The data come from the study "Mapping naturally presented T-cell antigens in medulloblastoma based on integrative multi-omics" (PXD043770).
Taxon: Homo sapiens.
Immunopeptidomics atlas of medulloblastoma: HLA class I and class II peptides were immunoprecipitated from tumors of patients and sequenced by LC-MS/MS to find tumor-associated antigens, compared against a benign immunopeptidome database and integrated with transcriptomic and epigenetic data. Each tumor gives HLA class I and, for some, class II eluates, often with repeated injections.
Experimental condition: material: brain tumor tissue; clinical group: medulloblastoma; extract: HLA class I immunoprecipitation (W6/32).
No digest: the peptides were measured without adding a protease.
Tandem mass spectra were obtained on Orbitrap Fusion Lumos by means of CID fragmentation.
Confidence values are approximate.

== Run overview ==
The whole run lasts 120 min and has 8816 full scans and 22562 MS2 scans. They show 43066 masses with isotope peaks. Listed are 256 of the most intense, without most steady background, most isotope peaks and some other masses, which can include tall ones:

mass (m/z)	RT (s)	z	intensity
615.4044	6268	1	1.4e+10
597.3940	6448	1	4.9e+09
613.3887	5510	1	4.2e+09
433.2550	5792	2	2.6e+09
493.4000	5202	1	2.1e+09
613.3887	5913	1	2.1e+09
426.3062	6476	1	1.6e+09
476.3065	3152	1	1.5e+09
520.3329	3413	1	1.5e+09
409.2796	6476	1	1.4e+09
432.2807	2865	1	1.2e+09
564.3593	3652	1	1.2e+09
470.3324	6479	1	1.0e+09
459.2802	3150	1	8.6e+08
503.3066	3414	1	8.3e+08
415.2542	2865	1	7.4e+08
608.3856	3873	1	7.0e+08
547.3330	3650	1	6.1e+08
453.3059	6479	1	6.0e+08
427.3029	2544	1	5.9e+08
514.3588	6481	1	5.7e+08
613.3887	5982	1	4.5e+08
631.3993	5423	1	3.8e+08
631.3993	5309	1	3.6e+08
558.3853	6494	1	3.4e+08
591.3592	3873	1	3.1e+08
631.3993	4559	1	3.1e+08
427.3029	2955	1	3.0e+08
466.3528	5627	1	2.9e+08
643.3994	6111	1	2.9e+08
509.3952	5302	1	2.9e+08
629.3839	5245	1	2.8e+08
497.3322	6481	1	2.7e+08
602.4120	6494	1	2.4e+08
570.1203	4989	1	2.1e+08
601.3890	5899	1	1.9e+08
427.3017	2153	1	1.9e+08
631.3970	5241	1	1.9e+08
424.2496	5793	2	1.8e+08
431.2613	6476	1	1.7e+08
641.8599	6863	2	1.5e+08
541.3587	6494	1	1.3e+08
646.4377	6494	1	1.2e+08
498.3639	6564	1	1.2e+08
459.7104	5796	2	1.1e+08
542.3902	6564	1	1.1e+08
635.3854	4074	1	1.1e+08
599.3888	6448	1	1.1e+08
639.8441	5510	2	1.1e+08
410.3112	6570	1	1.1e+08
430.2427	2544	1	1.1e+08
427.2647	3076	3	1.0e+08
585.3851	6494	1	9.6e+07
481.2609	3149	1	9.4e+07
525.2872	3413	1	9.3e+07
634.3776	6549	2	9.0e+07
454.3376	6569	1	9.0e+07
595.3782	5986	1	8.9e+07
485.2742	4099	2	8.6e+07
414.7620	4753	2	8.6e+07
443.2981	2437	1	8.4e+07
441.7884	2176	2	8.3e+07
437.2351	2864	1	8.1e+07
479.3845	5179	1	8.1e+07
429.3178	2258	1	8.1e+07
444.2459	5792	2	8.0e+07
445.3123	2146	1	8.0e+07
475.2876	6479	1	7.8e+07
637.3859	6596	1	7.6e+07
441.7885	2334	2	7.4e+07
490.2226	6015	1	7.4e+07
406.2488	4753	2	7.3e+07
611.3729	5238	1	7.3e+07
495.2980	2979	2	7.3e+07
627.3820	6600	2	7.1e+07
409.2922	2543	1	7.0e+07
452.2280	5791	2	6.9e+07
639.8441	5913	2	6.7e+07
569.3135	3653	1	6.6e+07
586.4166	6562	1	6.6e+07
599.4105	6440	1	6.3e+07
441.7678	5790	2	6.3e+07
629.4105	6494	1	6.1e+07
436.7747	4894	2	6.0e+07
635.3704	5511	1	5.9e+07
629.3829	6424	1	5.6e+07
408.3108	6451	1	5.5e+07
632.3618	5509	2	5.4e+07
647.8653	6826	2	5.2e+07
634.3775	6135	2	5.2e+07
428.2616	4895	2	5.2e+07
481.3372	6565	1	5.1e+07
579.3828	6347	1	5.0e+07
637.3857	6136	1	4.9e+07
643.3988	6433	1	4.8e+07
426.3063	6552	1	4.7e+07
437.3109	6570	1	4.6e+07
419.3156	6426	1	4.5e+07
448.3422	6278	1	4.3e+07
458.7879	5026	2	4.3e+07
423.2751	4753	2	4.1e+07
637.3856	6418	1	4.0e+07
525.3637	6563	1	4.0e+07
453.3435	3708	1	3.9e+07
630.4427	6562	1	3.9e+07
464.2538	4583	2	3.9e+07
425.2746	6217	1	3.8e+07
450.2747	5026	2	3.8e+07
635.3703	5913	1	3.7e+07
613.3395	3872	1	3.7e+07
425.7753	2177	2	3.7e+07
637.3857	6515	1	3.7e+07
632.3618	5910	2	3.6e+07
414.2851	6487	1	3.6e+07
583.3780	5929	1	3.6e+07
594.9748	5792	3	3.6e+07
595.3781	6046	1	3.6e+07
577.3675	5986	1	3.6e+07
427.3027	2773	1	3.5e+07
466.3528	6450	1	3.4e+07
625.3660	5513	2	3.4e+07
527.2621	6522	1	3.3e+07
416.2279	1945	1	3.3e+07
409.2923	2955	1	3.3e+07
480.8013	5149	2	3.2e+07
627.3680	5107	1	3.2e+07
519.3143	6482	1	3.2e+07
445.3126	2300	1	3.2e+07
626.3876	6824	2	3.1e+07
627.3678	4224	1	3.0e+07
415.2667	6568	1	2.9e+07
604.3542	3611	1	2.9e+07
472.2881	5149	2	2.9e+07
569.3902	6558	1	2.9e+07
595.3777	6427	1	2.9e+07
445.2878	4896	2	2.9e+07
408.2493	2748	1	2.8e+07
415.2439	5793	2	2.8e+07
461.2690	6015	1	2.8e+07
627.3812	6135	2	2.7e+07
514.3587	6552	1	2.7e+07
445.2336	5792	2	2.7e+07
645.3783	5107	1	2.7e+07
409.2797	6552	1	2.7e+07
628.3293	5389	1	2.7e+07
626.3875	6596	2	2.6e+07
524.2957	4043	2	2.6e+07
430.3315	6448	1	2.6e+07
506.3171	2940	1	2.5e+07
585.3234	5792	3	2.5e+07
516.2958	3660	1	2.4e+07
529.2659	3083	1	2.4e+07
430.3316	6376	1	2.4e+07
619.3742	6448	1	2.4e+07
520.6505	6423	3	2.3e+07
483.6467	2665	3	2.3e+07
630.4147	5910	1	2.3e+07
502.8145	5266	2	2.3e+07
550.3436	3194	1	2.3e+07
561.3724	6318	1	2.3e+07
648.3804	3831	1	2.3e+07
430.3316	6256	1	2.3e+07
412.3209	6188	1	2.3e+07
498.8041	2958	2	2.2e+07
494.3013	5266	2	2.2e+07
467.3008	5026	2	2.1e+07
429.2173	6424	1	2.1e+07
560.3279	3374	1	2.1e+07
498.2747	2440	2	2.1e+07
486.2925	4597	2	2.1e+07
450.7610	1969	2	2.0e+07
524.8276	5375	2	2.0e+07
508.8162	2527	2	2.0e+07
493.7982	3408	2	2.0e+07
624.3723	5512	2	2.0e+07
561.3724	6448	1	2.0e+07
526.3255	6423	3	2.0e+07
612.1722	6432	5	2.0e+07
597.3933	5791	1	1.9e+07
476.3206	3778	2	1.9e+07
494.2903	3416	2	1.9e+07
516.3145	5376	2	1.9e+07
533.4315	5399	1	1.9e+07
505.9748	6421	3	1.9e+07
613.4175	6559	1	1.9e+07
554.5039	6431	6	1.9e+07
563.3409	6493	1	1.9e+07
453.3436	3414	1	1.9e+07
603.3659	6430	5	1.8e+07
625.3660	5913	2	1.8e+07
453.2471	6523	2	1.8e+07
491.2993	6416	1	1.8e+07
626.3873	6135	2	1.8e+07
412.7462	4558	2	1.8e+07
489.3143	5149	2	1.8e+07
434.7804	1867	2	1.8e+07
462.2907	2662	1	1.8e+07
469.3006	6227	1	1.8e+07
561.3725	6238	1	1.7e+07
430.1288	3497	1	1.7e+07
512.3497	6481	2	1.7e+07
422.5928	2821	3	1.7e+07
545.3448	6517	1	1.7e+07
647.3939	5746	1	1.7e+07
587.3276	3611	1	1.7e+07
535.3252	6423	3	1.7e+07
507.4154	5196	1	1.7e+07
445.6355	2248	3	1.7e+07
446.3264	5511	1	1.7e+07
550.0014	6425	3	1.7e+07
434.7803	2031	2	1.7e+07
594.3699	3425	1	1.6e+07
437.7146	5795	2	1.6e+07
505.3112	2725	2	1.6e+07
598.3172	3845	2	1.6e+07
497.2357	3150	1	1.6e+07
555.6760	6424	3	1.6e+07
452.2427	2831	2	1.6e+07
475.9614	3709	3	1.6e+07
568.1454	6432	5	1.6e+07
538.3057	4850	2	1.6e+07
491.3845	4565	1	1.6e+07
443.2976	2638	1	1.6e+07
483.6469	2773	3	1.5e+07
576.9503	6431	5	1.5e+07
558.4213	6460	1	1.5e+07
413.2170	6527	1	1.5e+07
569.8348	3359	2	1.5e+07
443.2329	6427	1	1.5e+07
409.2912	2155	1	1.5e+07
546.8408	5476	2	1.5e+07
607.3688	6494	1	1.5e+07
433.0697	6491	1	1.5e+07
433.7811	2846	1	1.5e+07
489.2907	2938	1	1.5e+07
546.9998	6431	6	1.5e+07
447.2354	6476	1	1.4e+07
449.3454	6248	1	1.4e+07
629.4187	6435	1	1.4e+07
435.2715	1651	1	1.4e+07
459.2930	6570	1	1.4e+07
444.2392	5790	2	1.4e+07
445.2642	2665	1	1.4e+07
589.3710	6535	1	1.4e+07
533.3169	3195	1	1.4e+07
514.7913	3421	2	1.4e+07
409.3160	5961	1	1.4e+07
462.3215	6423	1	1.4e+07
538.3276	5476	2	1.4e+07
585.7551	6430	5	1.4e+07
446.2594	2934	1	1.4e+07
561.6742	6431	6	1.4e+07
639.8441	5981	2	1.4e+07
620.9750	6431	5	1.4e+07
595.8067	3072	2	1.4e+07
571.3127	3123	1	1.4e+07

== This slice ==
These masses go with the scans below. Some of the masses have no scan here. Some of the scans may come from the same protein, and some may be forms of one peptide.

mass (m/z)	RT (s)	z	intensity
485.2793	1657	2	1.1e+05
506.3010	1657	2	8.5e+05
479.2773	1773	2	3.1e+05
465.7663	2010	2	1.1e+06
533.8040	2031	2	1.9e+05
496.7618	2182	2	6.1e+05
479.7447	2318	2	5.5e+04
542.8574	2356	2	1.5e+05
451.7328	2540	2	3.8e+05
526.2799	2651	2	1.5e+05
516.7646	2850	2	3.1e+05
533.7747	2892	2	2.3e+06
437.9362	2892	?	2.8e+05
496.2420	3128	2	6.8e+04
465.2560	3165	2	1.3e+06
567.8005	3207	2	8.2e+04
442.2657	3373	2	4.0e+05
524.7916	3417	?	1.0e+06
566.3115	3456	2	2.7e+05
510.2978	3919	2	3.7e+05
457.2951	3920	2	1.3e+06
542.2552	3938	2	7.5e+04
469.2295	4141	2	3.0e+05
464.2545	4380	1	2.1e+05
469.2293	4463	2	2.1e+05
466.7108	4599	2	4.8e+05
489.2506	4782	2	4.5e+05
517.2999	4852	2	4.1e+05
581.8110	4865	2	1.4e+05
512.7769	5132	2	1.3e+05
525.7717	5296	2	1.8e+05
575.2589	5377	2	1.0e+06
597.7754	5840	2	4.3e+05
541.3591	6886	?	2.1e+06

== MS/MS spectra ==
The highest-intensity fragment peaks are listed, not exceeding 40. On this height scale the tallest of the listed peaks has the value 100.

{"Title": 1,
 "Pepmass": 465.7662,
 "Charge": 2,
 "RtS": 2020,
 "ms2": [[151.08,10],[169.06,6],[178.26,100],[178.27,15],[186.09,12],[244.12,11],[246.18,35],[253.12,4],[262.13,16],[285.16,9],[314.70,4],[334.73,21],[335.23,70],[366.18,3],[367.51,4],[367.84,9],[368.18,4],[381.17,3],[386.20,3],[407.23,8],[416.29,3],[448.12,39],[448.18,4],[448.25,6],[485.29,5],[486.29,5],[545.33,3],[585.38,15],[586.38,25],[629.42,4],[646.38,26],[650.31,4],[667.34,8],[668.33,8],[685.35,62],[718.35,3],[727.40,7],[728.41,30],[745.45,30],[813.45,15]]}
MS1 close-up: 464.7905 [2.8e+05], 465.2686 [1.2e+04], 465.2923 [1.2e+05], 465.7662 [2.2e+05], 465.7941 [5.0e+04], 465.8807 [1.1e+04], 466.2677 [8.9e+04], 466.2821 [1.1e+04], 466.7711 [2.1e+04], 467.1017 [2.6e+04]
Candidates:
1. GQVTEAVKV (0.99)
Source protein: Aldo-keto reductase family 1 member B1 (AKR1B1, P15121)
Peaks accounted for: b(2)-NH3 = 169.06 | b(2) = 186.09 | y(2) = 246.18 | b(3) = 285.16 | b(4) = 386.20 | b(8)(2+) = 407.23 | y(4) = 416.29 | y(5) = 545.33 | y(6) = 646.38 | b(7)-H2O = 667.34 | b(7)-NH3 = 668.33 | b(7) = 685.35 | y(7) = 745.45 | b(8) = 813.45

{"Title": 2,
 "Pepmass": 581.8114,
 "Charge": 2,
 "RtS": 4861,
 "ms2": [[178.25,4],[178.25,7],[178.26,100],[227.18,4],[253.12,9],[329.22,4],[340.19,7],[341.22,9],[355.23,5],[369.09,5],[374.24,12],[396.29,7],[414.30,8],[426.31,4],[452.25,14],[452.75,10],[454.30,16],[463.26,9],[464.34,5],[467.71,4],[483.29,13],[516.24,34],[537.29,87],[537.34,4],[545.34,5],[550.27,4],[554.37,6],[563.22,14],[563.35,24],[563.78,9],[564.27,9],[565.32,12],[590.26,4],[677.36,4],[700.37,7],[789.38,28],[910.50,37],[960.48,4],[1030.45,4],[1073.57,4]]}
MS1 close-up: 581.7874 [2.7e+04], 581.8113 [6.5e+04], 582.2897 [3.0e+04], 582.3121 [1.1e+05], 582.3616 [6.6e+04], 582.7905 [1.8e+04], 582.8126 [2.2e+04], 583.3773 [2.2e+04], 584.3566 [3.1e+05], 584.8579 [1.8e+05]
Candidates:
1. ILFPNDPLYA (0.99)
Source protein: ER degradation-enhancing alpha-mannosidase-like protein 3 (EDEM3, Q9BZQ6)
Peaks accounted for: b(2) = 227.18 | y(2) = 253.12 | b(3) = 374.24 | y(4) = 463.26 | b(6) = 700.37 | y(7) = 789.38 | b(8) = 910.50 | b(9) = 1073.57

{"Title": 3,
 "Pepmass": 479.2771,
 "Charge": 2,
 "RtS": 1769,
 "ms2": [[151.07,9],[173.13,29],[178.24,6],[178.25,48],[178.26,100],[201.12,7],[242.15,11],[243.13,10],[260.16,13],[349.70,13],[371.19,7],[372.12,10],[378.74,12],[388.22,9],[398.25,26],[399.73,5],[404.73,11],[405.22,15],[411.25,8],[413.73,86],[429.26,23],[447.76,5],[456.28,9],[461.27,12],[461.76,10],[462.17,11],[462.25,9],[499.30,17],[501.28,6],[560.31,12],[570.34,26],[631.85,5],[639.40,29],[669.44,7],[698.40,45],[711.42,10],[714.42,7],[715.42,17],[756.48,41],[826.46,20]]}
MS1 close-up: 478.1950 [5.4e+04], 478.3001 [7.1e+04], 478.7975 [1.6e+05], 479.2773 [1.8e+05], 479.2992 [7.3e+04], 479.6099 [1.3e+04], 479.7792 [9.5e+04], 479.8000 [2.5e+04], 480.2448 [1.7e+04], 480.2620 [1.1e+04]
Candidates:
1. RQITAQQI (0.99)
Source protein: Regulator of nonsense transcripts 1 (UPF1, Q92900)
Peaks accounted for: y(2)-H2O = 242.15 | y(2)-NH3 = 243.13 | y(2) = 260.16 | b(6)(2+) = 349.70 | y(3)-NH3 = 371.19 | y(3) = 388.22 | b(3) = 398.25 | b(7)-H2O(2+) = 404.73 | b(7)-NH3(2+) = 405.22 | b(7)(2+) = 413.73 | b(4) = 499.30 | y(5) = 560.31 | b(5) = 570.34 | b(6) = 698.40 | b(7) = 826.46
Probably co-isolated: SLSGRPLKV, 2+, precursor 478.80. Ions: b(2) = 201.12 | b(5) = 501.28 | y(6) = 669.44 | b(7) = 711.42 | y(7) = 756.48

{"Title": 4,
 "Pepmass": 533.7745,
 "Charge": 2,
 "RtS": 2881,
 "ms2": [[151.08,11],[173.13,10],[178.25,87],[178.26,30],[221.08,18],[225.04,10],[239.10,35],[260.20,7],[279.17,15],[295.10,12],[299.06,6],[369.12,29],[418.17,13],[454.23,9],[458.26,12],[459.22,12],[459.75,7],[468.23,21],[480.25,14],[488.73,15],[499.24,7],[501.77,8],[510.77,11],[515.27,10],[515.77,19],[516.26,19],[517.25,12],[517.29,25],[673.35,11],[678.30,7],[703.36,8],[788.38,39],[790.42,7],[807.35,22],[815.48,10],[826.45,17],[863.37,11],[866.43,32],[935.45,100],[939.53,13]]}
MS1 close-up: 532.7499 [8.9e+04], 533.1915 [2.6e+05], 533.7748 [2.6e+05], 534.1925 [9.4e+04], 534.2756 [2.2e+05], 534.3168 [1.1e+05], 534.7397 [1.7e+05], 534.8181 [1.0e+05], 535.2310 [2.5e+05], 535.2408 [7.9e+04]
Candidates:
1. KLSENTDFL (0.99)
Source protein: SPARC-like protein 1 (SPARCL1, Q14515)
Peaks accounted for: y(2) = 279.17 | b(4) = 458.26 | b(8)-H2O(2+) = 459.22 | b(8)(2+) = 468.23 | b(6) = 673.35 | b(7) = 788.38 | y(7)-H2O = 807.35 | b(8) = 935.45

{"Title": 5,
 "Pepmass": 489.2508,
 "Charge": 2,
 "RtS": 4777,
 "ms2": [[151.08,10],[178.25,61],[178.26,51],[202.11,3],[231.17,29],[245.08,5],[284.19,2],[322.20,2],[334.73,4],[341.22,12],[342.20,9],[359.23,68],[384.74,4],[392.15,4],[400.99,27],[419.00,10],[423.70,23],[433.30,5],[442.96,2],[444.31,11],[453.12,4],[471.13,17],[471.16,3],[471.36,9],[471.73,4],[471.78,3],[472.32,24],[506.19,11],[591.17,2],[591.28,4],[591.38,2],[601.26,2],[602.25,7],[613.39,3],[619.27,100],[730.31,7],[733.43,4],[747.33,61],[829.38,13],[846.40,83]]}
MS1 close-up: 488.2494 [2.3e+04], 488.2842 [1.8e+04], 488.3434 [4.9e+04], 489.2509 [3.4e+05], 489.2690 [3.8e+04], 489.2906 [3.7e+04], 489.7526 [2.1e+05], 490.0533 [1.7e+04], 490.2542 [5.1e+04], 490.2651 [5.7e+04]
Candidates:
1. DEFNIQVL (0.99)
Source protein: Cytohesin-1 (CYTH1, Q15438)
Peaks accounted for: y(2) = 231.17 | b(2) = 245.08 | y(3)-H2O = 341.22 | y(3)-NH3 = 342.20 | y(3) = 359.23 | b(3) = 392.15 | y(4) = 472.32 | b(4) = 506.19 | a(5) = 591.28 | b(5)-H2O = 601.26 | b(5)-NH3 = 602.25 | b(5) = 619.27 | b(6)-NH3 = 730.31 | y(6) = 733.43 | b(6) = 747.33 | b(7)-NH3 = 829.38 | b(7) = 846.40

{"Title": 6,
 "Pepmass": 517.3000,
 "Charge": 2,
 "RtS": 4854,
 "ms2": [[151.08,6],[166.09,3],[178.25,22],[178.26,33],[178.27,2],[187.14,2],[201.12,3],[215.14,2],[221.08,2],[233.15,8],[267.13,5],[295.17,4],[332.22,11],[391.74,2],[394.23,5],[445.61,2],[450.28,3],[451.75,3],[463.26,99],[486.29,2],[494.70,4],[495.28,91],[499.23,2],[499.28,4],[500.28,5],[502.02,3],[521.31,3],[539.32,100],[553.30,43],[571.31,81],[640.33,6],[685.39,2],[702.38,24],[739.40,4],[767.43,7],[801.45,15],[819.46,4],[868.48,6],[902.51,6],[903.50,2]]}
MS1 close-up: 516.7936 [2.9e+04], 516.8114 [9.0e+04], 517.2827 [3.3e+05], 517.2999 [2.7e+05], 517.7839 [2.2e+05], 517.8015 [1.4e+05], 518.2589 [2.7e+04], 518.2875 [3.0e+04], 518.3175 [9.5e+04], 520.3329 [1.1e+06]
Candidates:
1. TLPNIYVTL (0.99)
Source protein: Autophagy-related protein 2 homolog B (ATG2B, Q96BY7)
Peaks accounted for: a(2) = 187.14 | int. VT = 201.12 | b(2) = 215.14 | y(2) = 233.15 | y(3) = 332.22 | y(4) = 495.28 | b(5)-H2O = 521.31 | b(5) = 539.32 | b(6) = 702.38 | b(7) = 801.45 | y(7) = 819.46
Probably co-isolated: NEITIPVTF, 2+, precursor 517.28. Ions: y(1) = 166.09 | y(2) = 267.13 | y(4) = 463.26 | b(5) = 571.31 | b(7) = 767.43 | b(8) = 868.48

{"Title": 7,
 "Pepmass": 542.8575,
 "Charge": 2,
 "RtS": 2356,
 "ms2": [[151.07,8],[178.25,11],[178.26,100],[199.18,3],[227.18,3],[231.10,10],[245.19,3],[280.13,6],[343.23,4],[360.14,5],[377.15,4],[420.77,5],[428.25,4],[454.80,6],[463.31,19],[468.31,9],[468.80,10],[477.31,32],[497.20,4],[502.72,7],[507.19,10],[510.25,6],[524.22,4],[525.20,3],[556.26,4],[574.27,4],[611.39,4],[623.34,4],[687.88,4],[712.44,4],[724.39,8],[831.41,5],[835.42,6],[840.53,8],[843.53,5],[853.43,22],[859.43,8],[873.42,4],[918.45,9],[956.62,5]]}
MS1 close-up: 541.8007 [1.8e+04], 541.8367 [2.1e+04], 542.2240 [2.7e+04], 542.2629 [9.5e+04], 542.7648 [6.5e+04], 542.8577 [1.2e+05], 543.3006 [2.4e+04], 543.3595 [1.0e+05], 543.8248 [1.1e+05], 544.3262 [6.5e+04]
Candidates:
1. KLTKQQLIL (0.98)
Source protein: 26S proteasome non-ATPase regulatory subunit 8 (PSMD8, P48556)
Peaks accounted for: y(2)-H2O = 227.18 | y(2) = 245.19 | b(3) = 343.23 | b(7)(2+) = 420.77 | b(8)-H2O(2+) = 468.31 | b(8)-NH3(2+) = 468.80 | b(8)(2+) = 477.31 | b(7) = 840.53 | y(7) = 843.53 | y(8) = 956.62
Probably co-isolated: TEETLKESF, 2+, precursor 542.26. Ions: b(2) = 231.10 | b(3) = 360.14 | y(4) = 510.25 | b(5) = 574.27 | y(5) = 623.34 | y(6) = 724.39 | b(7) = 831.41 | y(7) = 853.43 | b(8) = 918.45

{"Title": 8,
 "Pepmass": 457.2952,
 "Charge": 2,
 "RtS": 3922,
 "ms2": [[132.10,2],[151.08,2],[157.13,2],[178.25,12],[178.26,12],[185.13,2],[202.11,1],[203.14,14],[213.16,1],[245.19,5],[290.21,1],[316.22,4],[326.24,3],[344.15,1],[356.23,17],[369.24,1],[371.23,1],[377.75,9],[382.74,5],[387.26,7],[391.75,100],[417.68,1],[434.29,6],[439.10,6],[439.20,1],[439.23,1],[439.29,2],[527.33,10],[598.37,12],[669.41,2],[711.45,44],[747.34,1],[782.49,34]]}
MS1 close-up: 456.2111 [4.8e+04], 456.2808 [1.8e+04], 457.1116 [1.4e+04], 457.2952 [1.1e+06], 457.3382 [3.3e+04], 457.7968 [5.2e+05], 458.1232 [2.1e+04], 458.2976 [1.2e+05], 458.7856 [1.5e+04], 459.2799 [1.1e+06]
Candidates:
1. RSLGLALAL (0.70)
2. VARSLALAL (0.30)
Source protein: Selenoprotein P (SELENOP, P49908), if the peptide is right
Peaks accounted for (first sequence): y(1) = 132.10 | y(2)-H2O = 185.13 | y(2) = 203.14 | y(3) = 316.22 | b(7)(2+) = 356.23 | int. SLGL = 371.23 | b(8)-H2O(2+) = 382.74 | y(4) = 387.26 | b(8)(2+) = 391.75 | b(5) = 527.33 | b(6) = 598.37 | b(7) = 711.45 | b(8) = 782.49

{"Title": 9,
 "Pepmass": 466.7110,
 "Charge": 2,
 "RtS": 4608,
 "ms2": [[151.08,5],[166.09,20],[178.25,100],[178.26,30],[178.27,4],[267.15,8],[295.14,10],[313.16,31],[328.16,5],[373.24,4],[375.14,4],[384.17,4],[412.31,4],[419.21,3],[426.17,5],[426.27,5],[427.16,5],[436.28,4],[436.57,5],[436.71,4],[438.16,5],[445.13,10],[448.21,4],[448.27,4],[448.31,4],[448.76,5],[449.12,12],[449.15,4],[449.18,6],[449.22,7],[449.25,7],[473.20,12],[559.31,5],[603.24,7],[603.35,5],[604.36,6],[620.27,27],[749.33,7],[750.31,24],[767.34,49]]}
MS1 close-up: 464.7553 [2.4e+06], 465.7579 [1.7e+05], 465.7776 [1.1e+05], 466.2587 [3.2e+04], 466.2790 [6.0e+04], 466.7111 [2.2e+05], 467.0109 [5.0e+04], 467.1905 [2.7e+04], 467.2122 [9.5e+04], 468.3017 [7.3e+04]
Candidates:
1. NETGAFFF (0.90)
Source protein: Transitional endoplasmic reticulum ATPase (VCP, P55072)
Peaks accounted for: y(1) = 166.09 | y(2)-H2O = 295.14 | y(2) = 313.16 | b(5) = 473.20 | b(6)-NH3 = 603.24 | b(6) = 620.27 | b(7)-H2O = 749.33 | b(7)-NH3 = 750.31 | b(7) = 767.34

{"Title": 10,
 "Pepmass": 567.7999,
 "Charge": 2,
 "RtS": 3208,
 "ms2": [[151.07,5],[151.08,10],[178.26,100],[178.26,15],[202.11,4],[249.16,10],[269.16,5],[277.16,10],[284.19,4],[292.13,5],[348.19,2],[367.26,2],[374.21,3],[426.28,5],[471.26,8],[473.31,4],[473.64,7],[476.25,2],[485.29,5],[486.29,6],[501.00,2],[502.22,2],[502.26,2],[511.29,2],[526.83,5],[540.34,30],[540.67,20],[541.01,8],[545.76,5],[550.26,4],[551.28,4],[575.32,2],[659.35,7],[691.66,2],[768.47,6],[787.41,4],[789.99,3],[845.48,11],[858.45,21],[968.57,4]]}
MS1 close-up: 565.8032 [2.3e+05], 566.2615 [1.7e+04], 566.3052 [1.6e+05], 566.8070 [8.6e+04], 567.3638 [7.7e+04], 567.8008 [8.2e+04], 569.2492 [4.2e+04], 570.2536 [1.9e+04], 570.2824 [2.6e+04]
Candidates:
1. YLAQVYQHL (0.99)
Source protein: KIF-binding protein (KIFBP, Q96EK5)
Peaks accounted for: a(2) = 249.16 | y(2) = 269.16 | b(2) = 277.16 | b(3) = 348.19 | b(4) = 476.25 | b(8)(2+) = 502.26 | b(5) = 575.32 | y(5) = 659.35 | y(6) = 787.41 | y(7) = 858.45

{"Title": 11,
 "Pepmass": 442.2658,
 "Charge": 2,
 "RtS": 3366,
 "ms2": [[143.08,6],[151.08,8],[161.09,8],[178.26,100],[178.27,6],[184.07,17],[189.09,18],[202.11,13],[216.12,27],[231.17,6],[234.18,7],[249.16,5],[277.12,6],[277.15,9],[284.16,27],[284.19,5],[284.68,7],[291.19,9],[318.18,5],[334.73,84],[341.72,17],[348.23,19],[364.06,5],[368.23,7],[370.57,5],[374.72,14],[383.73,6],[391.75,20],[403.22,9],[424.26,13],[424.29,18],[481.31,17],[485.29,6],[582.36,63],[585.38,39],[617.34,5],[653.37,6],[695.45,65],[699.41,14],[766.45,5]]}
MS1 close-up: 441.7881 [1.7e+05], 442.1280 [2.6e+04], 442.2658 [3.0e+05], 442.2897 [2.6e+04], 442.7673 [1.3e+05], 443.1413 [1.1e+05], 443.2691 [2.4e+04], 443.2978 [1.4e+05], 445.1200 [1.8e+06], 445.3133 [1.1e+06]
Candidates:
1. STITLHLV (0.95)
Source protein: Activity-dependent neuroprotector homeobox protein (ADNP, Q9H2P0)
Peaks accounted for: a(2) = 161.09 | b(2) = 189.09 | y(2) = 231.17 | b(3)-H2O = 284.16 | b(6)-H2O(2+) = 318.18 | y(6)(2+) = 348.23 | y(3) = 368.23 | b(7)-H2O(2+) = 374.72 | b(7)(2+) = 383.73 | b(4) = 403.22 | y(4) = 481.31 | y(5) = 582.36 | b(6) = 653.37 | y(6) = 695.45 | b(7) = 766.45

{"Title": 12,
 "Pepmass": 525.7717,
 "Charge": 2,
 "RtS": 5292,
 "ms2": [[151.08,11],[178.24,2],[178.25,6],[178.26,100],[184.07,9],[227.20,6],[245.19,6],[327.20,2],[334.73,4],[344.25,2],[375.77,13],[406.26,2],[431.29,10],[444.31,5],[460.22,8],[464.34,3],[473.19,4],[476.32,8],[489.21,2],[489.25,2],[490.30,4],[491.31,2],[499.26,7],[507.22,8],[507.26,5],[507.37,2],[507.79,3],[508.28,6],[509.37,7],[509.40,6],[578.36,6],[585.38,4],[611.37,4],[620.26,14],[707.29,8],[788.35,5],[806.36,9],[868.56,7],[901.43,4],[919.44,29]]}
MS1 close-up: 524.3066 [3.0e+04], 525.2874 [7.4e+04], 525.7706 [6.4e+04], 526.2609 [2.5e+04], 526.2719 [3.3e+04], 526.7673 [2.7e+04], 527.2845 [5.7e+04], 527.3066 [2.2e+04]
Candidates:
1. DEVEFSVIL (0.99)
Source protein: Cold shock domain-containing protein E1 (CSDE1, O75534)
Peaks accounted for: y(2) = 245.19 | y(3) = 344.25 | y(4) = 431.29 | b(4) = 473.19 | y(5) = 578.36 | b(5) = 620.26 | b(6) = 707.29 | b(7)-H2O = 788.35 | b(7) = 806.36 | b(8)-H2O = 901.43 | b(8) = 919.44

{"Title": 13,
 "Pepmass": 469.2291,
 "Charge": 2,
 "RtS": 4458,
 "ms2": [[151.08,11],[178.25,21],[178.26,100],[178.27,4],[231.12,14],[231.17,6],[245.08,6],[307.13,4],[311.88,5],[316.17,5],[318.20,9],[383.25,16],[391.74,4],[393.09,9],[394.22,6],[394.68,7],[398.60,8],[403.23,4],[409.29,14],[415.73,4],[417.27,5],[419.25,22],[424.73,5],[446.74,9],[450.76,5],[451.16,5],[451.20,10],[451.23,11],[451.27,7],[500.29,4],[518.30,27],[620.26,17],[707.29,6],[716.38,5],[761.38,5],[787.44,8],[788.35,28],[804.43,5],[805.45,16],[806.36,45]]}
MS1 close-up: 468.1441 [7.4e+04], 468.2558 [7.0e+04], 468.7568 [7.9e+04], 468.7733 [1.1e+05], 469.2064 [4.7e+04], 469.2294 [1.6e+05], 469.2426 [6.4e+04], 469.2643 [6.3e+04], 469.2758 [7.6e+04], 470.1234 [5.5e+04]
Relative to scan 12, this peptide measures about 113.09 Da lighter. The peaks in common include that scan's b(5), b(6) and b(7). Moved by the same mass: scan 12's y(3) to 231.17 (y(2) here), y(4) to 318.20 (y(3) here).
Candidates:
1. DEVEFSVI (0.80)
2. EDEFVSVL (0.20)
Source protein: Cold shock domain-containing protein E1 (CSDE1, O75534), if the peptide is right
Peaks accounted for (first sequence): y(2) = 231.17 | b(2) = 245.08 | y(3) = 318.20 | b(5) = 620.26 | b(6) = 707.29 | b(7)-H2O = 788.35 | b(7) = 806.36

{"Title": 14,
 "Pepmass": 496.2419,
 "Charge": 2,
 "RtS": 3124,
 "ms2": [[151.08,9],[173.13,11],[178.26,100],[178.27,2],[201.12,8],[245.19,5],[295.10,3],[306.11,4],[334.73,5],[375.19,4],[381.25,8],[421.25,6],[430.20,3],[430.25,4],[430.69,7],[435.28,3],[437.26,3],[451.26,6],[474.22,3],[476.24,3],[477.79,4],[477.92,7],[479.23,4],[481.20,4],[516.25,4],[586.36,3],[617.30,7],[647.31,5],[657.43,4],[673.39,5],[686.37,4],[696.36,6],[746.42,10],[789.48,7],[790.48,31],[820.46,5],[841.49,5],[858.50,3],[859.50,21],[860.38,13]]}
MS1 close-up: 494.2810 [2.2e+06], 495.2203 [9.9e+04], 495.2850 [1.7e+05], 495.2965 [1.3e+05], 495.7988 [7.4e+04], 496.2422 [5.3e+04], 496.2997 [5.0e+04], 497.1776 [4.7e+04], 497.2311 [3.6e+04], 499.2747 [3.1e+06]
Candidates:
1. SM[+15.9949]APLTNEI (0.90)
Source protein: Protein FAM91A1 (FAM91A1, Q658Y4) (or a close relative)
Peaks accounted for: b(3) = 306.11 | y(3) = 375.19 | y(4) = 476.24 | b(5) = 516.25 | b(6) = 617.30 | y(6) = 686.37 | b(8) = 860.38

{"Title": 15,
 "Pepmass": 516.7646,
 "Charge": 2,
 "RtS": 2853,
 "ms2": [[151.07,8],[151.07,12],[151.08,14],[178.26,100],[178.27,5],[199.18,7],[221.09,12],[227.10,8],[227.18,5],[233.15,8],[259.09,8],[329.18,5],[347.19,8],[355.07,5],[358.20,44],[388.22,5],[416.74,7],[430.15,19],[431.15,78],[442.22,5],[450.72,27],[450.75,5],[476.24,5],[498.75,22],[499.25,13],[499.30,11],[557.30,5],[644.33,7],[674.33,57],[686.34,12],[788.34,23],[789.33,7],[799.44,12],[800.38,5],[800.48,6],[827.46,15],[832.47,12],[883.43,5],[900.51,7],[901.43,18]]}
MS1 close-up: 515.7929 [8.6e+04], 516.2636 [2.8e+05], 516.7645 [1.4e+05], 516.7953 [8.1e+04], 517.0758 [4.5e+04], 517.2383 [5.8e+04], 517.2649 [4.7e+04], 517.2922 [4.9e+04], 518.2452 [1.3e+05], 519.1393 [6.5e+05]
Candidates:
1. LLSQDENTL (0.99)
Source protein: Cytospin-A (SPECC1L, Q69YQ0)
Peaks accounted for: a(2) = 199.18 | b(2) = 227.18 | y(2) = 233.15 | y(3)-H2O = 329.18 | y(3) = 347.19 | y(4) = 476.24 | b(5) = 557.30 | b(6) = 686.34 | y(7)-H2O = 788.34 | y(7)-NH3 = 789.33 | b(7) = 800.38 | b(8)-H2O = 883.43 | b(8) = 901.43

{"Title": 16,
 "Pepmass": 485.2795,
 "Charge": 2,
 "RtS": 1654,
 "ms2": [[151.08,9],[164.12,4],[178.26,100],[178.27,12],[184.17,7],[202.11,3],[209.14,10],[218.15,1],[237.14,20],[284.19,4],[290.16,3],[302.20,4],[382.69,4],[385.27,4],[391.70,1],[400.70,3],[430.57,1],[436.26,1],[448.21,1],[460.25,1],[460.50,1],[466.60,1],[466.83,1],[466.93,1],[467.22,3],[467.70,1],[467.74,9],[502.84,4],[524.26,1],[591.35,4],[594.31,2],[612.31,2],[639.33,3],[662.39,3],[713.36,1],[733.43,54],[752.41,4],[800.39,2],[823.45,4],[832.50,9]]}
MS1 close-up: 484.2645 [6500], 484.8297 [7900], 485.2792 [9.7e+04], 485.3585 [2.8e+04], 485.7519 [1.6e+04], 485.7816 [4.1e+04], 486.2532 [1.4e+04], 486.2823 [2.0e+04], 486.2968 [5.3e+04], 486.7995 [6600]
Candidates:
1. HVAAPYIAK (0.99)
Source protein: Activity-dependent neuroprotector homeobox protein (ADNP, Q9H2P0)
Peaks accounted for: a(2) = 209.14 | y(2) = 218.15 | b(2) = 237.14 | b(3)-H2O = 290.16 | y(5) = 591.35 | b(6) = 639.33 | y(6) = 662.39 | y(7) = 733.43 | b(7) = 752.41 | b(8) = 823.45 | y(8) = 832.50

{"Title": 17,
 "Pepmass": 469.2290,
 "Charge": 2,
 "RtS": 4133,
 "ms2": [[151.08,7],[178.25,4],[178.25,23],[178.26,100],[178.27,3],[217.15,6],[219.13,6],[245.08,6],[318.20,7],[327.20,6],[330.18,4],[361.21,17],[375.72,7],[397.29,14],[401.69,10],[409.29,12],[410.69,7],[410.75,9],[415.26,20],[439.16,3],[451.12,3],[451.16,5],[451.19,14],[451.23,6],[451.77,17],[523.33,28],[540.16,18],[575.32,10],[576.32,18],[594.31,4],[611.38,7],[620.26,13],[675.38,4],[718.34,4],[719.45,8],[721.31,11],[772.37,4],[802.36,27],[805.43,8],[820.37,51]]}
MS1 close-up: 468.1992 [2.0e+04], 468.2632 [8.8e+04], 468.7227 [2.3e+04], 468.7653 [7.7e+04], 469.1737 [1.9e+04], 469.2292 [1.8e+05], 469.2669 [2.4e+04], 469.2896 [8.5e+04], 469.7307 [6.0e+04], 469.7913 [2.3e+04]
Candidates:
1. DEVEFTVV (0.95)
Source protein: Cold shock domain-containing protein E1 (CSDE1, O75534)
Peaks accounted for: y(2) = 217.15 | b(2) = 245.08 | y(3) = 318.20 | y(5) = 594.31 | b(5) = 620.26 | y(6)-H2O = 675.38 | b(6) = 721.31 | b(7)-H2O = 802.36 | b(7) = 820.37
Probably co-isolated: VQVPVPVTV, 2+, precursor 469.29. Ions: y(2) = 219.13 | b(3) = 327.20 | y(4) = 415.26 | b(5) = 523.33 | y(6) = 611.38 | b(7) = 719.45

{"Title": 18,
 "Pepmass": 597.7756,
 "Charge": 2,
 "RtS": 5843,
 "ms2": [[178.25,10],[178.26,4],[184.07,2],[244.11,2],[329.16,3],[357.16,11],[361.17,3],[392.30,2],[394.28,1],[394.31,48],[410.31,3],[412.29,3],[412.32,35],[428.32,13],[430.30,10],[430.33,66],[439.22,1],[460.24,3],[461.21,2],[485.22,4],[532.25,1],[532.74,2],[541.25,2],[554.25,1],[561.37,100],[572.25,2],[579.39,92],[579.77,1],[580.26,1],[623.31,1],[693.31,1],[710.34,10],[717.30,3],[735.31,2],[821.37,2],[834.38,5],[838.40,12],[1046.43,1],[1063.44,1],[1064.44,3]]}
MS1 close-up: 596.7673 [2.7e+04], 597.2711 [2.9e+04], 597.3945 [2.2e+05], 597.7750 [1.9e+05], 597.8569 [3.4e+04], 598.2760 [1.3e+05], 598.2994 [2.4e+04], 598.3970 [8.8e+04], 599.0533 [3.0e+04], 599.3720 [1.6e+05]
Candidates:
1. [+42.0106]-AGWQSYVDNL (0.90)
Source protein: Profilin-2 (PFN2, P35080)
Peaks accounted for: a(3) = 329.16 | b(3) = 357.16 | y(3) = 361.17 | y(4) = 460.24 | b(4) = 485.22 | b(5) = 572.25 | y(5) = 623.31 | y(6)-NH3 = 693.31 | y(6) = 710.34 | b(6)-H2O = 717.30 | b(6) = 735.31 | y(7)-NH3 = 821.37 | b(7) = 834.38 | y(7) = 838.40 | b(9)-NH3 = 1046.43 | b(9) = 1063.44

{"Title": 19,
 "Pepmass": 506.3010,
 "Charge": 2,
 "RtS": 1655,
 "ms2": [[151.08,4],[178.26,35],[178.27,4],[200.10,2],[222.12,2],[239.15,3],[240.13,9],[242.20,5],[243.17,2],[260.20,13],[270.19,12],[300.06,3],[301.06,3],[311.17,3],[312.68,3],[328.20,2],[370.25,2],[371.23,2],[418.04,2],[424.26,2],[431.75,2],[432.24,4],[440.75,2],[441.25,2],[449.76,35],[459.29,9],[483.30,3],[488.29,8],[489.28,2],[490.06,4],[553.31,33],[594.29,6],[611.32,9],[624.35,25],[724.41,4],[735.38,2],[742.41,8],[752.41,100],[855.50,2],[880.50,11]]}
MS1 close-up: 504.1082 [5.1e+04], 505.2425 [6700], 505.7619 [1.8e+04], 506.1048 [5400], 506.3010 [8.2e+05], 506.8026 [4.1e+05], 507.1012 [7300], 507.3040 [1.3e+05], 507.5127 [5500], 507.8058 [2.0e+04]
Candidates:
1. RLPGEAQKI (0.99)
Source protein: Cytohesin-1 (CYTH1, Q15438) (or a close relative)
Peaks accounted for: int. AQ = 200.10 | a(2) = 242.20 | y(2)-NH3 = 243.17 | y(2) = 260.20 | b(2) = 270.19 | b(6)(2+) = 312.68 | int. AQK = 328.20 | y(3)-H2O = 370.25 | y(3)-NH3 = 371.23 | b(4) = 424.26 | b(8)-H2O(2+) = 431.75 | b(8)-NH3(2+) = 432.24 | b(8)(2+) = 440.75 | y(4) = 459.29 | b(5) = 553.31 | int. PGEAQK = 611.32 | b(6) = 624.35 | a(7) = 724.41 | b(7)-NH3 = 735.38 | y(7) = 742.41 | b(7) = 752.41 | y(8) = 855.50 | b(8) = 880.50

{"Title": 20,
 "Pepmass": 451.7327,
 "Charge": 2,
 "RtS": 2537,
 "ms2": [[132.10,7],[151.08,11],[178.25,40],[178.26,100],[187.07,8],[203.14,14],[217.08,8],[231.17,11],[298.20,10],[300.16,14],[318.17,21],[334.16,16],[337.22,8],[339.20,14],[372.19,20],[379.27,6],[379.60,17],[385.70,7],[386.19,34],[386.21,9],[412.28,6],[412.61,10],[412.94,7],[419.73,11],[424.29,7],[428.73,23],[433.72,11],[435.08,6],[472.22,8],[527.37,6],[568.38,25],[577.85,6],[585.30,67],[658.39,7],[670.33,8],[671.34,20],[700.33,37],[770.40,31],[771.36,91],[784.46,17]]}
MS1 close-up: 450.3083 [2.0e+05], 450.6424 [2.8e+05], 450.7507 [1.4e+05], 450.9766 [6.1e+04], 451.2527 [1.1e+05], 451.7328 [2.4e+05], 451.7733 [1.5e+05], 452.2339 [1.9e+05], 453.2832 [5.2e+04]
Candidates:
1. DERAIDAL (0.99)
Source protein: Heterogeneous nuclear ribonucleoprotein R (HNRNPR, O43390)
Peaks accounted for: y(1) = 132.10 | int. DA = 187.07 | y(2) = 203.14 | a(2) = 217.08 | y(3)-H2O = 300.16 | y(3) = 318.17 | y(7)-NH3(2+) = 385.70 | b(7)(2+) = 386.19 | b(4) = 472.22 | b(5) = 585.30 | y(6) = 658.39 | b(6) = 700.33 | y(7)-NH3 = 770.40 | b(7) = 771.36

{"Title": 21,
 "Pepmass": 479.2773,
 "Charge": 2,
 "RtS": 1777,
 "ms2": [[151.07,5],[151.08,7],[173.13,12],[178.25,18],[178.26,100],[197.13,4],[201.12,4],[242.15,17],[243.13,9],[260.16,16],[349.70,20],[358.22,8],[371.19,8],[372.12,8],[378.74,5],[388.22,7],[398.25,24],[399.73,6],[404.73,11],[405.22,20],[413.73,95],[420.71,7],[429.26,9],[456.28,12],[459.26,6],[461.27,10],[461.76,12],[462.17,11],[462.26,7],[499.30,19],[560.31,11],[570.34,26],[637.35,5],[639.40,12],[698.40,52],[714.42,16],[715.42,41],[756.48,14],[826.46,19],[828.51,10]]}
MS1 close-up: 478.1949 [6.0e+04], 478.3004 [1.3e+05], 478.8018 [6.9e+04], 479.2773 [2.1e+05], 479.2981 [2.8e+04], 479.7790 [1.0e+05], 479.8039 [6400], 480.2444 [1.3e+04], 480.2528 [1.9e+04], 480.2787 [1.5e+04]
Same precursor as scan 3 and at about the same time. Shared peaks include scan 3's b(5), b(6), b(6)(2+), b(7), b(7)(2+), y(2), y(3) and y(5).
Candidates:
1. RQITAQQI (0.99)
Source protein: Regulator of nonsense transcripts 1 (UPF1, Q92900)
Peaks accounted for: y(2)-H2O = 242.15 | y(2)-NH3 = 243.13 | y(2) = 260.16 | b(6)(2+) = 349.70 | y(3)-NH3 = 371.19 | y(3) = 388.22 | b(3) = 398.25 | b(7)-H2O(2+) = 404.73 | b(7)-NH3(2+) = 405.22 | b(7)(2+) = 413.73 | y(4) = 459.26 | b(4) = 499.30 | y(5) = 560.31 | b(5) = 570.34 | b(6) = 698.40 | b(7) = 826.46

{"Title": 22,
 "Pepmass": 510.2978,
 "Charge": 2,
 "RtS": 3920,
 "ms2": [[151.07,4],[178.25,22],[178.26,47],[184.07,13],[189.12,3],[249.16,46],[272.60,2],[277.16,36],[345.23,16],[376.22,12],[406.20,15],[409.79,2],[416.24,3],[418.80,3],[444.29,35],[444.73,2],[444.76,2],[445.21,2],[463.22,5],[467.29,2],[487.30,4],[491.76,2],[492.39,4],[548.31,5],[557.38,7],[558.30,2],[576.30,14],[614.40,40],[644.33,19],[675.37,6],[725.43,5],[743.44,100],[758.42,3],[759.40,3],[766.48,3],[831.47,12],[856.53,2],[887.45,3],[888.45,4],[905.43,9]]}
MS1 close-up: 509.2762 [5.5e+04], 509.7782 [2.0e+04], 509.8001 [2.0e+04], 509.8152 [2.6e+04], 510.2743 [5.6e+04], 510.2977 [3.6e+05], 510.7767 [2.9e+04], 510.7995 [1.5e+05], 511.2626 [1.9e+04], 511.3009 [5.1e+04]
Candidates:
1. YLEGLVRGL (0.99)
Source protein: V-type proton ATPase subunit d 1 (ATP6V0D1, P61421)
Peaks accounted for: y(2) = 189.12 | a(2) = 249.16 | b(2) = 277.16 | y(3) = 345.23 | b(3) = 406.20 | b(7)(2+) = 416.24 | y(4) = 444.29 | b(8)(2+) = 444.76 | b(4)-H2O = 445.21 | b(4) = 463.22 | a(5) = 548.31 | y(5) = 557.38 | b(5)-H2O = 558.30 | b(5) = 576.30 | y(6) = 614.40 | b(6) = 675.37 | y(7)-H2O = 725.43 | y(7) = 743.44 | b(7) = 831.47 | y(8) = 856.53

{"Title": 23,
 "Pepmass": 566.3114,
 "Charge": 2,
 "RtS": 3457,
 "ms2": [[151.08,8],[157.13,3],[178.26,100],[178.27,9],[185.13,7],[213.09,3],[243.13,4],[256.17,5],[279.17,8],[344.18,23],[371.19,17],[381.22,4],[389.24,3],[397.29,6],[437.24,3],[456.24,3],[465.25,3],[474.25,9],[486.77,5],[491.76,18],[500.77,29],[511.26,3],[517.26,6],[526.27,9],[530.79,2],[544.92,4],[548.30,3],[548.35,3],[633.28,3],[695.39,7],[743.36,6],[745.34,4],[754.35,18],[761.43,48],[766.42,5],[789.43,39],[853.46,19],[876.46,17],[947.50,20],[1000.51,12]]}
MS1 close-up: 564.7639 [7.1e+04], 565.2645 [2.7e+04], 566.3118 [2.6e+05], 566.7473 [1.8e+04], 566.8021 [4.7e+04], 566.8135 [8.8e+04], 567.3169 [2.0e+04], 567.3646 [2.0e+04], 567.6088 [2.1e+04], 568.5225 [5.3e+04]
Candidates:
1. ALADPARASFL (0.99)
Source protein: Xaa-Pro dipeptidase (PEPD, P12955)
Peaks accounted for: a(2) = 157.13 | b(2) = 185.13 | int. DP = 213.09 | b(3) = 256.17 | y(2) = 279.17 | b(4) = 371.19 | y(7)(2+) = 381.22 | y(4) = 437.24 | y(9)-H2O(2+) = 465.25 | y(9)(2+) = 474.25 | b(10)-H2O(2+) = 491.76 | b(10)(2+) = 500.77 | y(10)(2+) = 530.79 | b(7) = 695.39 | y(7) = 761.43 | b(8) = 766.42 | b(9) = 853.46 | y(8) = 876.46 | y(9) = 947.50

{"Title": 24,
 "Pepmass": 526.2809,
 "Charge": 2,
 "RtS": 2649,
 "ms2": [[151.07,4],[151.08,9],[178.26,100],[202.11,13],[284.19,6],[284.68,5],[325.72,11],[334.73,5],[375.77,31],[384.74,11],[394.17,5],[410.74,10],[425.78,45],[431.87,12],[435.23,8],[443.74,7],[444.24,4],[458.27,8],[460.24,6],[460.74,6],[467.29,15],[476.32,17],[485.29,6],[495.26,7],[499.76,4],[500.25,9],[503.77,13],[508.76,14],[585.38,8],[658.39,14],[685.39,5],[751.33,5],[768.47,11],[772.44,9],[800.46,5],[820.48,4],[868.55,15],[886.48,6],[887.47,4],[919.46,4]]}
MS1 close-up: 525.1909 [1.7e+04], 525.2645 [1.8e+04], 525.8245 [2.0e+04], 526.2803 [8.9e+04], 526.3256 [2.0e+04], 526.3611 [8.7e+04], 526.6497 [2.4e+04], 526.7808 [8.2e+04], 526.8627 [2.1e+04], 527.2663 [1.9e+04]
Candidates:
1. STLRSLNNF (0.90)
Source protein: Mitotic spindle assembly checkpoint protein MAD1 (MAD1L1, Q9Y6D9)
Peaks accounted for: y(3) = 394.17 | b(8)-NH3(2+) = 435.23 | b(8)(2+) = 443.74 | b(4) = 458.27 | b(6) = 658.39 | b(7) = 772.44 | b(8) = 886.48

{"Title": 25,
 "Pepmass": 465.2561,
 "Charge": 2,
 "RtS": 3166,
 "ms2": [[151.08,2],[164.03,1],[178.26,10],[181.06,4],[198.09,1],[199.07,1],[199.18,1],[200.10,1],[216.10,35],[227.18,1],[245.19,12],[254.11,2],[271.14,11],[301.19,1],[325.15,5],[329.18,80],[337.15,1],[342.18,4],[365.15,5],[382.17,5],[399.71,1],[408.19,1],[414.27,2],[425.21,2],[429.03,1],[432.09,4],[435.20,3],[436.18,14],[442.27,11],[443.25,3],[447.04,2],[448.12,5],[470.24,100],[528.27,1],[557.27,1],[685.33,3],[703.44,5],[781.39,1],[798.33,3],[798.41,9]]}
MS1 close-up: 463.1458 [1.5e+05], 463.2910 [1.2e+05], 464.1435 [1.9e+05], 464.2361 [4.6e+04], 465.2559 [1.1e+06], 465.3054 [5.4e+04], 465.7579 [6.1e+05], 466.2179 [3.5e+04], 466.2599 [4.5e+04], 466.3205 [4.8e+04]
Candidates:
1. AQNGVSQLI (0.95)
Source protein: ATP synthase F(0) complex subunit C3, mitochondrial (ATP5MC3, P48201)
Peaks accounted for: b(2) = 200.10 | y(2)-H2O = 227.18 | y(2) = 245.19 | int. NGV = 271.14 | int. SQL = 329.18 | y(4)-H2O = 442.27 | y(4)-NH3 = 443.25 | b(5) = 470.24 | b(6) = 557.27 | b(7) = 685.33 | b(8)-NH3 = 781.39 | b(8) = 798.41

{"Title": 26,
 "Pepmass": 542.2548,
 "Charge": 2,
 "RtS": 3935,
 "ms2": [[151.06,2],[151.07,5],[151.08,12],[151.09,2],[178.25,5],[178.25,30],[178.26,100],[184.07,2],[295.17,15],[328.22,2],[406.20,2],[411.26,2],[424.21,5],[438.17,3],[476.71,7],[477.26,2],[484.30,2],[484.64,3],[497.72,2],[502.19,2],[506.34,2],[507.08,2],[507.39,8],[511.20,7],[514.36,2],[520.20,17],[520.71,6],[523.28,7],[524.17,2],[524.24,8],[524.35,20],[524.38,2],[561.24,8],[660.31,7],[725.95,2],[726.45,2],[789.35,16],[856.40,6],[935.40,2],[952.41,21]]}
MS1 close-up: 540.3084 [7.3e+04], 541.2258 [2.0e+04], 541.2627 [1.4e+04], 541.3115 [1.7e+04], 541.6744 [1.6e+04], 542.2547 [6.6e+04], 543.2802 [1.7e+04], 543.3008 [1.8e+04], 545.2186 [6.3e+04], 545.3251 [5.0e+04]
Candidates:
1. GLNEM[+15.9949]VEYI (0.99)
Source protein: Serine/threonine-protein phosphatase 2A 56 kDa regulatory subunit delta isoform (PPP2R5D, Q14738)
Peaks accounted for: y(2) = 295.17 | y(3)-H2O = 406.20 | y(3) = 424.21 | y(4) = 523.28 | b(5) = 561.24 | b(6) = 660.31 | b(7) = 789.35 | b(8) = 952.41

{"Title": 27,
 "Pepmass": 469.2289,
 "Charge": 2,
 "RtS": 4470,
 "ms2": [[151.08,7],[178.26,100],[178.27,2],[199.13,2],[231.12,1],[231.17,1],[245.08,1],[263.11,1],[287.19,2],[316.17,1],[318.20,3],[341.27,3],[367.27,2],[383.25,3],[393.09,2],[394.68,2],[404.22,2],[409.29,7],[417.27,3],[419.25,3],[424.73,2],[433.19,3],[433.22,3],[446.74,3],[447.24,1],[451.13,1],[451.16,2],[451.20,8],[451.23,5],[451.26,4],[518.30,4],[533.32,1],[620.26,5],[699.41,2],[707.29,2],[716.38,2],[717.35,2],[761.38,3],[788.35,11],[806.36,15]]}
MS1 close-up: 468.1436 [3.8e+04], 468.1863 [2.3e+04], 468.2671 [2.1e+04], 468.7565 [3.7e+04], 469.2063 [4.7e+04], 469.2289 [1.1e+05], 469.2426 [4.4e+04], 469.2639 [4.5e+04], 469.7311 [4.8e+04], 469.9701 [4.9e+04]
Compared with scan 12, the neutral mass is about 113.09 Da lighter. Recurring here: scan 12's b(5), b(6) and b(7). Moved by the same mass: that scan's y(3) to 231.17 (y(2) here), y(4) to 318.20 (y(3) here).
Candidates:
1. DEVEFSVI (0.55)
2. EDEFVSVL (0.40)
Source protein: Cold shock domain-containing protein E1 (CSDE1, O75534), if the peptide is right
Peaks accounted for (first sequence): y(2) = 231.17 | b(2) = 245.08 | y(3) = 318.20 | b(5) = 620.26 | b(6) = 707.29 | b(7)-H2O = 788.35 | b(7) = 806.36

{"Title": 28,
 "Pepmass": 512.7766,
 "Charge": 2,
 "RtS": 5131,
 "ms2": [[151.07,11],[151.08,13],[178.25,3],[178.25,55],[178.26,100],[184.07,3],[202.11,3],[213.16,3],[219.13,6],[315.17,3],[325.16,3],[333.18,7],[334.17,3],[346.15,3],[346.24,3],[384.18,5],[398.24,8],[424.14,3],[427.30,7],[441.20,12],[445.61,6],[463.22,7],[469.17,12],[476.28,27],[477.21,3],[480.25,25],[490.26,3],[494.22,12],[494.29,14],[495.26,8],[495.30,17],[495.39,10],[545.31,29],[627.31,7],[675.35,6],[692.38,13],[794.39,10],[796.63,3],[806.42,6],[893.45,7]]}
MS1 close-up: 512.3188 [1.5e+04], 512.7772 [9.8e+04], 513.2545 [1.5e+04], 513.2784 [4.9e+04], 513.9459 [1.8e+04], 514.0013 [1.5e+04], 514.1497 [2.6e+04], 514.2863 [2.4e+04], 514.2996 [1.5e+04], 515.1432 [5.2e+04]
Candidates:
1. VLANFFNSL (0.99)
Source protein: Cytoplasmic dynein 1 light intermediate chain 1 (DYNC1LI1, Q9Y6G9)
Peaks accounted for: b(2) = 213.16 | y(2) = 219.13 | y(3)-H2O = 315.17 | y(3) = 333.18 | b(4) = 398.24 | y(4)-NH3 = 463.22 | y(4) = 480.25 | b(5) = 545.31 | y(5) = 627.31 | b(6)-NH3 = 675.35 | b(6) = 692.38 | y(7)-H2O = 794.39 | b(7) = 806.42 | b(8) = 893.45

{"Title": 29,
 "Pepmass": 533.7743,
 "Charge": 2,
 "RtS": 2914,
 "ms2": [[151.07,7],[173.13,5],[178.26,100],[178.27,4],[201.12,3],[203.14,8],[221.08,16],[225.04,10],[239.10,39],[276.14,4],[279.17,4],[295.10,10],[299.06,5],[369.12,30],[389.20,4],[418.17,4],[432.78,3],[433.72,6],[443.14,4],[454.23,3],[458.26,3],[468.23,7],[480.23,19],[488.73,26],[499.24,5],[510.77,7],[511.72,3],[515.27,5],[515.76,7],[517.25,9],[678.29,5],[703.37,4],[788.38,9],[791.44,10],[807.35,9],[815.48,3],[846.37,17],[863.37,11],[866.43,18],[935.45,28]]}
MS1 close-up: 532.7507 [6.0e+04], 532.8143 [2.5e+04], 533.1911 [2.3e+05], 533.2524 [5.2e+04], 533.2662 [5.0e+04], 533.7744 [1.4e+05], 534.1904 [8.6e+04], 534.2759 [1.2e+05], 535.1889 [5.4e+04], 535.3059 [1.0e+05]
Same precursor as scan 4. Shared peaks include scan 4's b(4), b(7), b(8), b(8)(2+) and y(2).
Candidates:
1. KLSENTDFL (0.75)
Source protein: SPARC-like protein 1 (SPARCL1, Q14515), if the peptide is right
Peaks accounted for: y(2) = 279.17 | b(4) = 458.26 | b(8)(2+) = 468.23 | b(7) = 788.38 | y(7)-H2O = 807.35 | b(8) = 935.45

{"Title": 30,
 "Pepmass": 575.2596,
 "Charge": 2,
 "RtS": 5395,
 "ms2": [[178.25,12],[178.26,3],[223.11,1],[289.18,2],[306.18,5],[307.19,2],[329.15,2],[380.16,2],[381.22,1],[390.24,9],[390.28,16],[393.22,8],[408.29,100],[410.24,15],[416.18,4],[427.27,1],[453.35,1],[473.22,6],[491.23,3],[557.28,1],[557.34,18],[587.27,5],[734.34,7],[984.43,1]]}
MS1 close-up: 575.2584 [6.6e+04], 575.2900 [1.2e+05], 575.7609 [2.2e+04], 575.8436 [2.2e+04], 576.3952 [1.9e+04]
Candidates:
1. DETQIFSYF (0.90)
Source protein: MKI67 FHA domain-interacting nucleolar phosphoprotein (NIFK, Q9BYG3)
Peaks accounted for: y(2) = 329.15 | y(3) = 416.18 | b(5) = 587.27 | b(6) = 734.34 | b(8) = 984.43

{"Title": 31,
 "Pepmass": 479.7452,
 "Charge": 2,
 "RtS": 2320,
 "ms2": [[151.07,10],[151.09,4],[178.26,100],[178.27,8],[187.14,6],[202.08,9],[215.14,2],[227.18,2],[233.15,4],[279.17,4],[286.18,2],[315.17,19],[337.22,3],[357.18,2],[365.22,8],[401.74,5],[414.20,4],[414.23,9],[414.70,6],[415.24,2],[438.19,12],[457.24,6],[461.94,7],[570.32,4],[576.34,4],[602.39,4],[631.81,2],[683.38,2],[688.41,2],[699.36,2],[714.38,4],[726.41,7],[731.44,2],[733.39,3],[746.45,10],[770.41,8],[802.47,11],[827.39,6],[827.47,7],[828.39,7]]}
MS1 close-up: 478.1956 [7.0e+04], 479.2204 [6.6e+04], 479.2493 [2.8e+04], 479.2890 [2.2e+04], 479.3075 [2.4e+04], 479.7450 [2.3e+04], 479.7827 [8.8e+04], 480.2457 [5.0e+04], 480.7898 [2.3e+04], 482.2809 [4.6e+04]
Candidates:
1. STAELTSHL (0.90)
Source protein: Zinc finger protein 462 (ZNF462, Q96JM2)
Peaks accounted for: b(8)(2+) = 414.20 | y(4) = 457.24 | y(5) = 570.32 | y(6) = 699.36 | y(7) = 770.41 | b(8) = 827.39

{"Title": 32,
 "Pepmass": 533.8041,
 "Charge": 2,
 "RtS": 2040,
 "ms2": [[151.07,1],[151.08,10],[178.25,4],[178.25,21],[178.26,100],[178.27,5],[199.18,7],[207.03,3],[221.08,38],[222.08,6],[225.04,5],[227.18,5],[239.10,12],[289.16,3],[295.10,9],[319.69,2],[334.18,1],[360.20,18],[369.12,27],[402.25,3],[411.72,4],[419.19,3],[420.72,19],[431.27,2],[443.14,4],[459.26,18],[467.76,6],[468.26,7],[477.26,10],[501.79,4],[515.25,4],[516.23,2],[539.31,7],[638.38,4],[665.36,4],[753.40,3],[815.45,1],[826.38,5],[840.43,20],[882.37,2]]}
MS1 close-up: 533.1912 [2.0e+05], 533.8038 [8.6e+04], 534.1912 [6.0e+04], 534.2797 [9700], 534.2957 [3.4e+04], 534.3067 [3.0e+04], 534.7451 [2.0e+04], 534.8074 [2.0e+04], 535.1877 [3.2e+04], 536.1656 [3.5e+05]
Candidates:
1. ILSDVHNRL (0.99)
Source protein: Cell migration-inducing and hyaluronan-binding protein (CEMIP, Q8WUJ3)
Peaks accounted for: a(2) = 199.18 | b(2) = 227.18 | y(5)(2+) = 319.69 | y(3) = 402.25 | y(7)-H2O(2+) = 411.72 | y(7)(2+) = 420.72 | b(8)(2+) = 468.26 | y(8)(2+) = 477.26 | y(4) = 539.31 | y(5) = 638.38 | b(6) = 665.36 | y(6) = 753.40 | y(7) = 840.43

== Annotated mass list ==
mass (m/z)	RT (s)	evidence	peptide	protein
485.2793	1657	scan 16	HVAAPYIAK	ADNP
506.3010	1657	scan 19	RLPGEAQKI	CYTH1 (or a close relative)
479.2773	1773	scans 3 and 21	RQITAQQI	UPF1
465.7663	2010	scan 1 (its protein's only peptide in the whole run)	GQVTEAVKV	AKR1B1 (rests on one peptide)
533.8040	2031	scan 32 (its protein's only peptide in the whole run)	ILSDVHNRL	CEMIP (rests on one peptide)
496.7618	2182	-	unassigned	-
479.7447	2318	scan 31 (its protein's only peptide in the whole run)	STAELTSHL	ZNF462 (rests on one peptide)
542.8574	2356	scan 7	KLTKQQLIL	PSMD8
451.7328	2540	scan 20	DERAIDAL	HNRNPR
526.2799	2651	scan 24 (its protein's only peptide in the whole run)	STLRSLNNF	MAD1L1 (rests on one peptide)
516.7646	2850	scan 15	LLSQDENTL	SPECC1L
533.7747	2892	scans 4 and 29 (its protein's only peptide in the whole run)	KLSENTDFL	SPARCL1 (rests on one peptide)
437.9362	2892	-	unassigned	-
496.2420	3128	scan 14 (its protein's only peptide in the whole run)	SM[+15.9949]APLTNEI	FAM91A1 (or a close relative) (rests on one peptide)
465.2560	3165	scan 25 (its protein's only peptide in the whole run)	AQNGVSQLI	ATP5MC3 (rests on one peptide)
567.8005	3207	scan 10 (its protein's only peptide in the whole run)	YLAQVYQHL	KIFBP (rests on one peptide)
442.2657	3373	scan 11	STITLHLV	ADNP
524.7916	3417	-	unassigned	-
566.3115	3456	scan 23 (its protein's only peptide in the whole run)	ALADPARASFL	PEPD (rests on one peptide)
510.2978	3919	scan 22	YLEGLVRGL	ATP6V0D1
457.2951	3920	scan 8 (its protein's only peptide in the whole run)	RSLGLALAL (uncertain)	SELENOP, if the peptide is right (rests on one peptide)
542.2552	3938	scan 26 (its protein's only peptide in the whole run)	GLNEM[+15.9949]VEYI	PPP2R5D (rests on one peptide)
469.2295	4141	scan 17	DEVEFTVV	CSDE1
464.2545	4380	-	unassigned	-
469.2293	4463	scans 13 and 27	DEVEFSVI (uncertain)	CSDE1, if the peptide is right
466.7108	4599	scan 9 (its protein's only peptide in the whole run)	NETGAFFF	VCP (rests on one peptide)
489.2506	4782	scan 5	DEFNIQVL	CYTH1
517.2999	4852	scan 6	TLPNIYVTL	ATG2B
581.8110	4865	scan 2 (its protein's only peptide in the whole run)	ILFPNDPLYA	EDEM3 (rests on one peptide)
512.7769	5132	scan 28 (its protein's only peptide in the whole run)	VLANFFNSL	DYNC1LI1 (rests on one peptide)
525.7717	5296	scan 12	DEVEFSVIL	CSDE1
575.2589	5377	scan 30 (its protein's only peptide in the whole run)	DETQIFSYF	NIFK (rests on one peptide)
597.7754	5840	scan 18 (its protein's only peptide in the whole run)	[+42.0106]-AGWQSYVDNL	PFN2 (rests on one peptide)
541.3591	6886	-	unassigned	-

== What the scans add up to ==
- Scans 5 and 19: 2 peptides of Cytohesin-1 (CYTH1, Q15438). These scans cover residues 120-127 and 153-161 of its 398 residues. 1 of the peptides could also come from a close relative.
- Scans 11 and 16: 2 peptides of Activity-dependent neuroprotector homeobox protein (ADNP, Q9H2P0). These scans cover residues 191-199 and 678-685 of its 1102 residues.
- Scans 12 and 17: 2 peptides of Cold shock domain-containing protein E1 (CSDE1, O75534). These scans cover residues 389-396 and 715-723 of its 798 residues. Scans 13 and 27 may belong here too.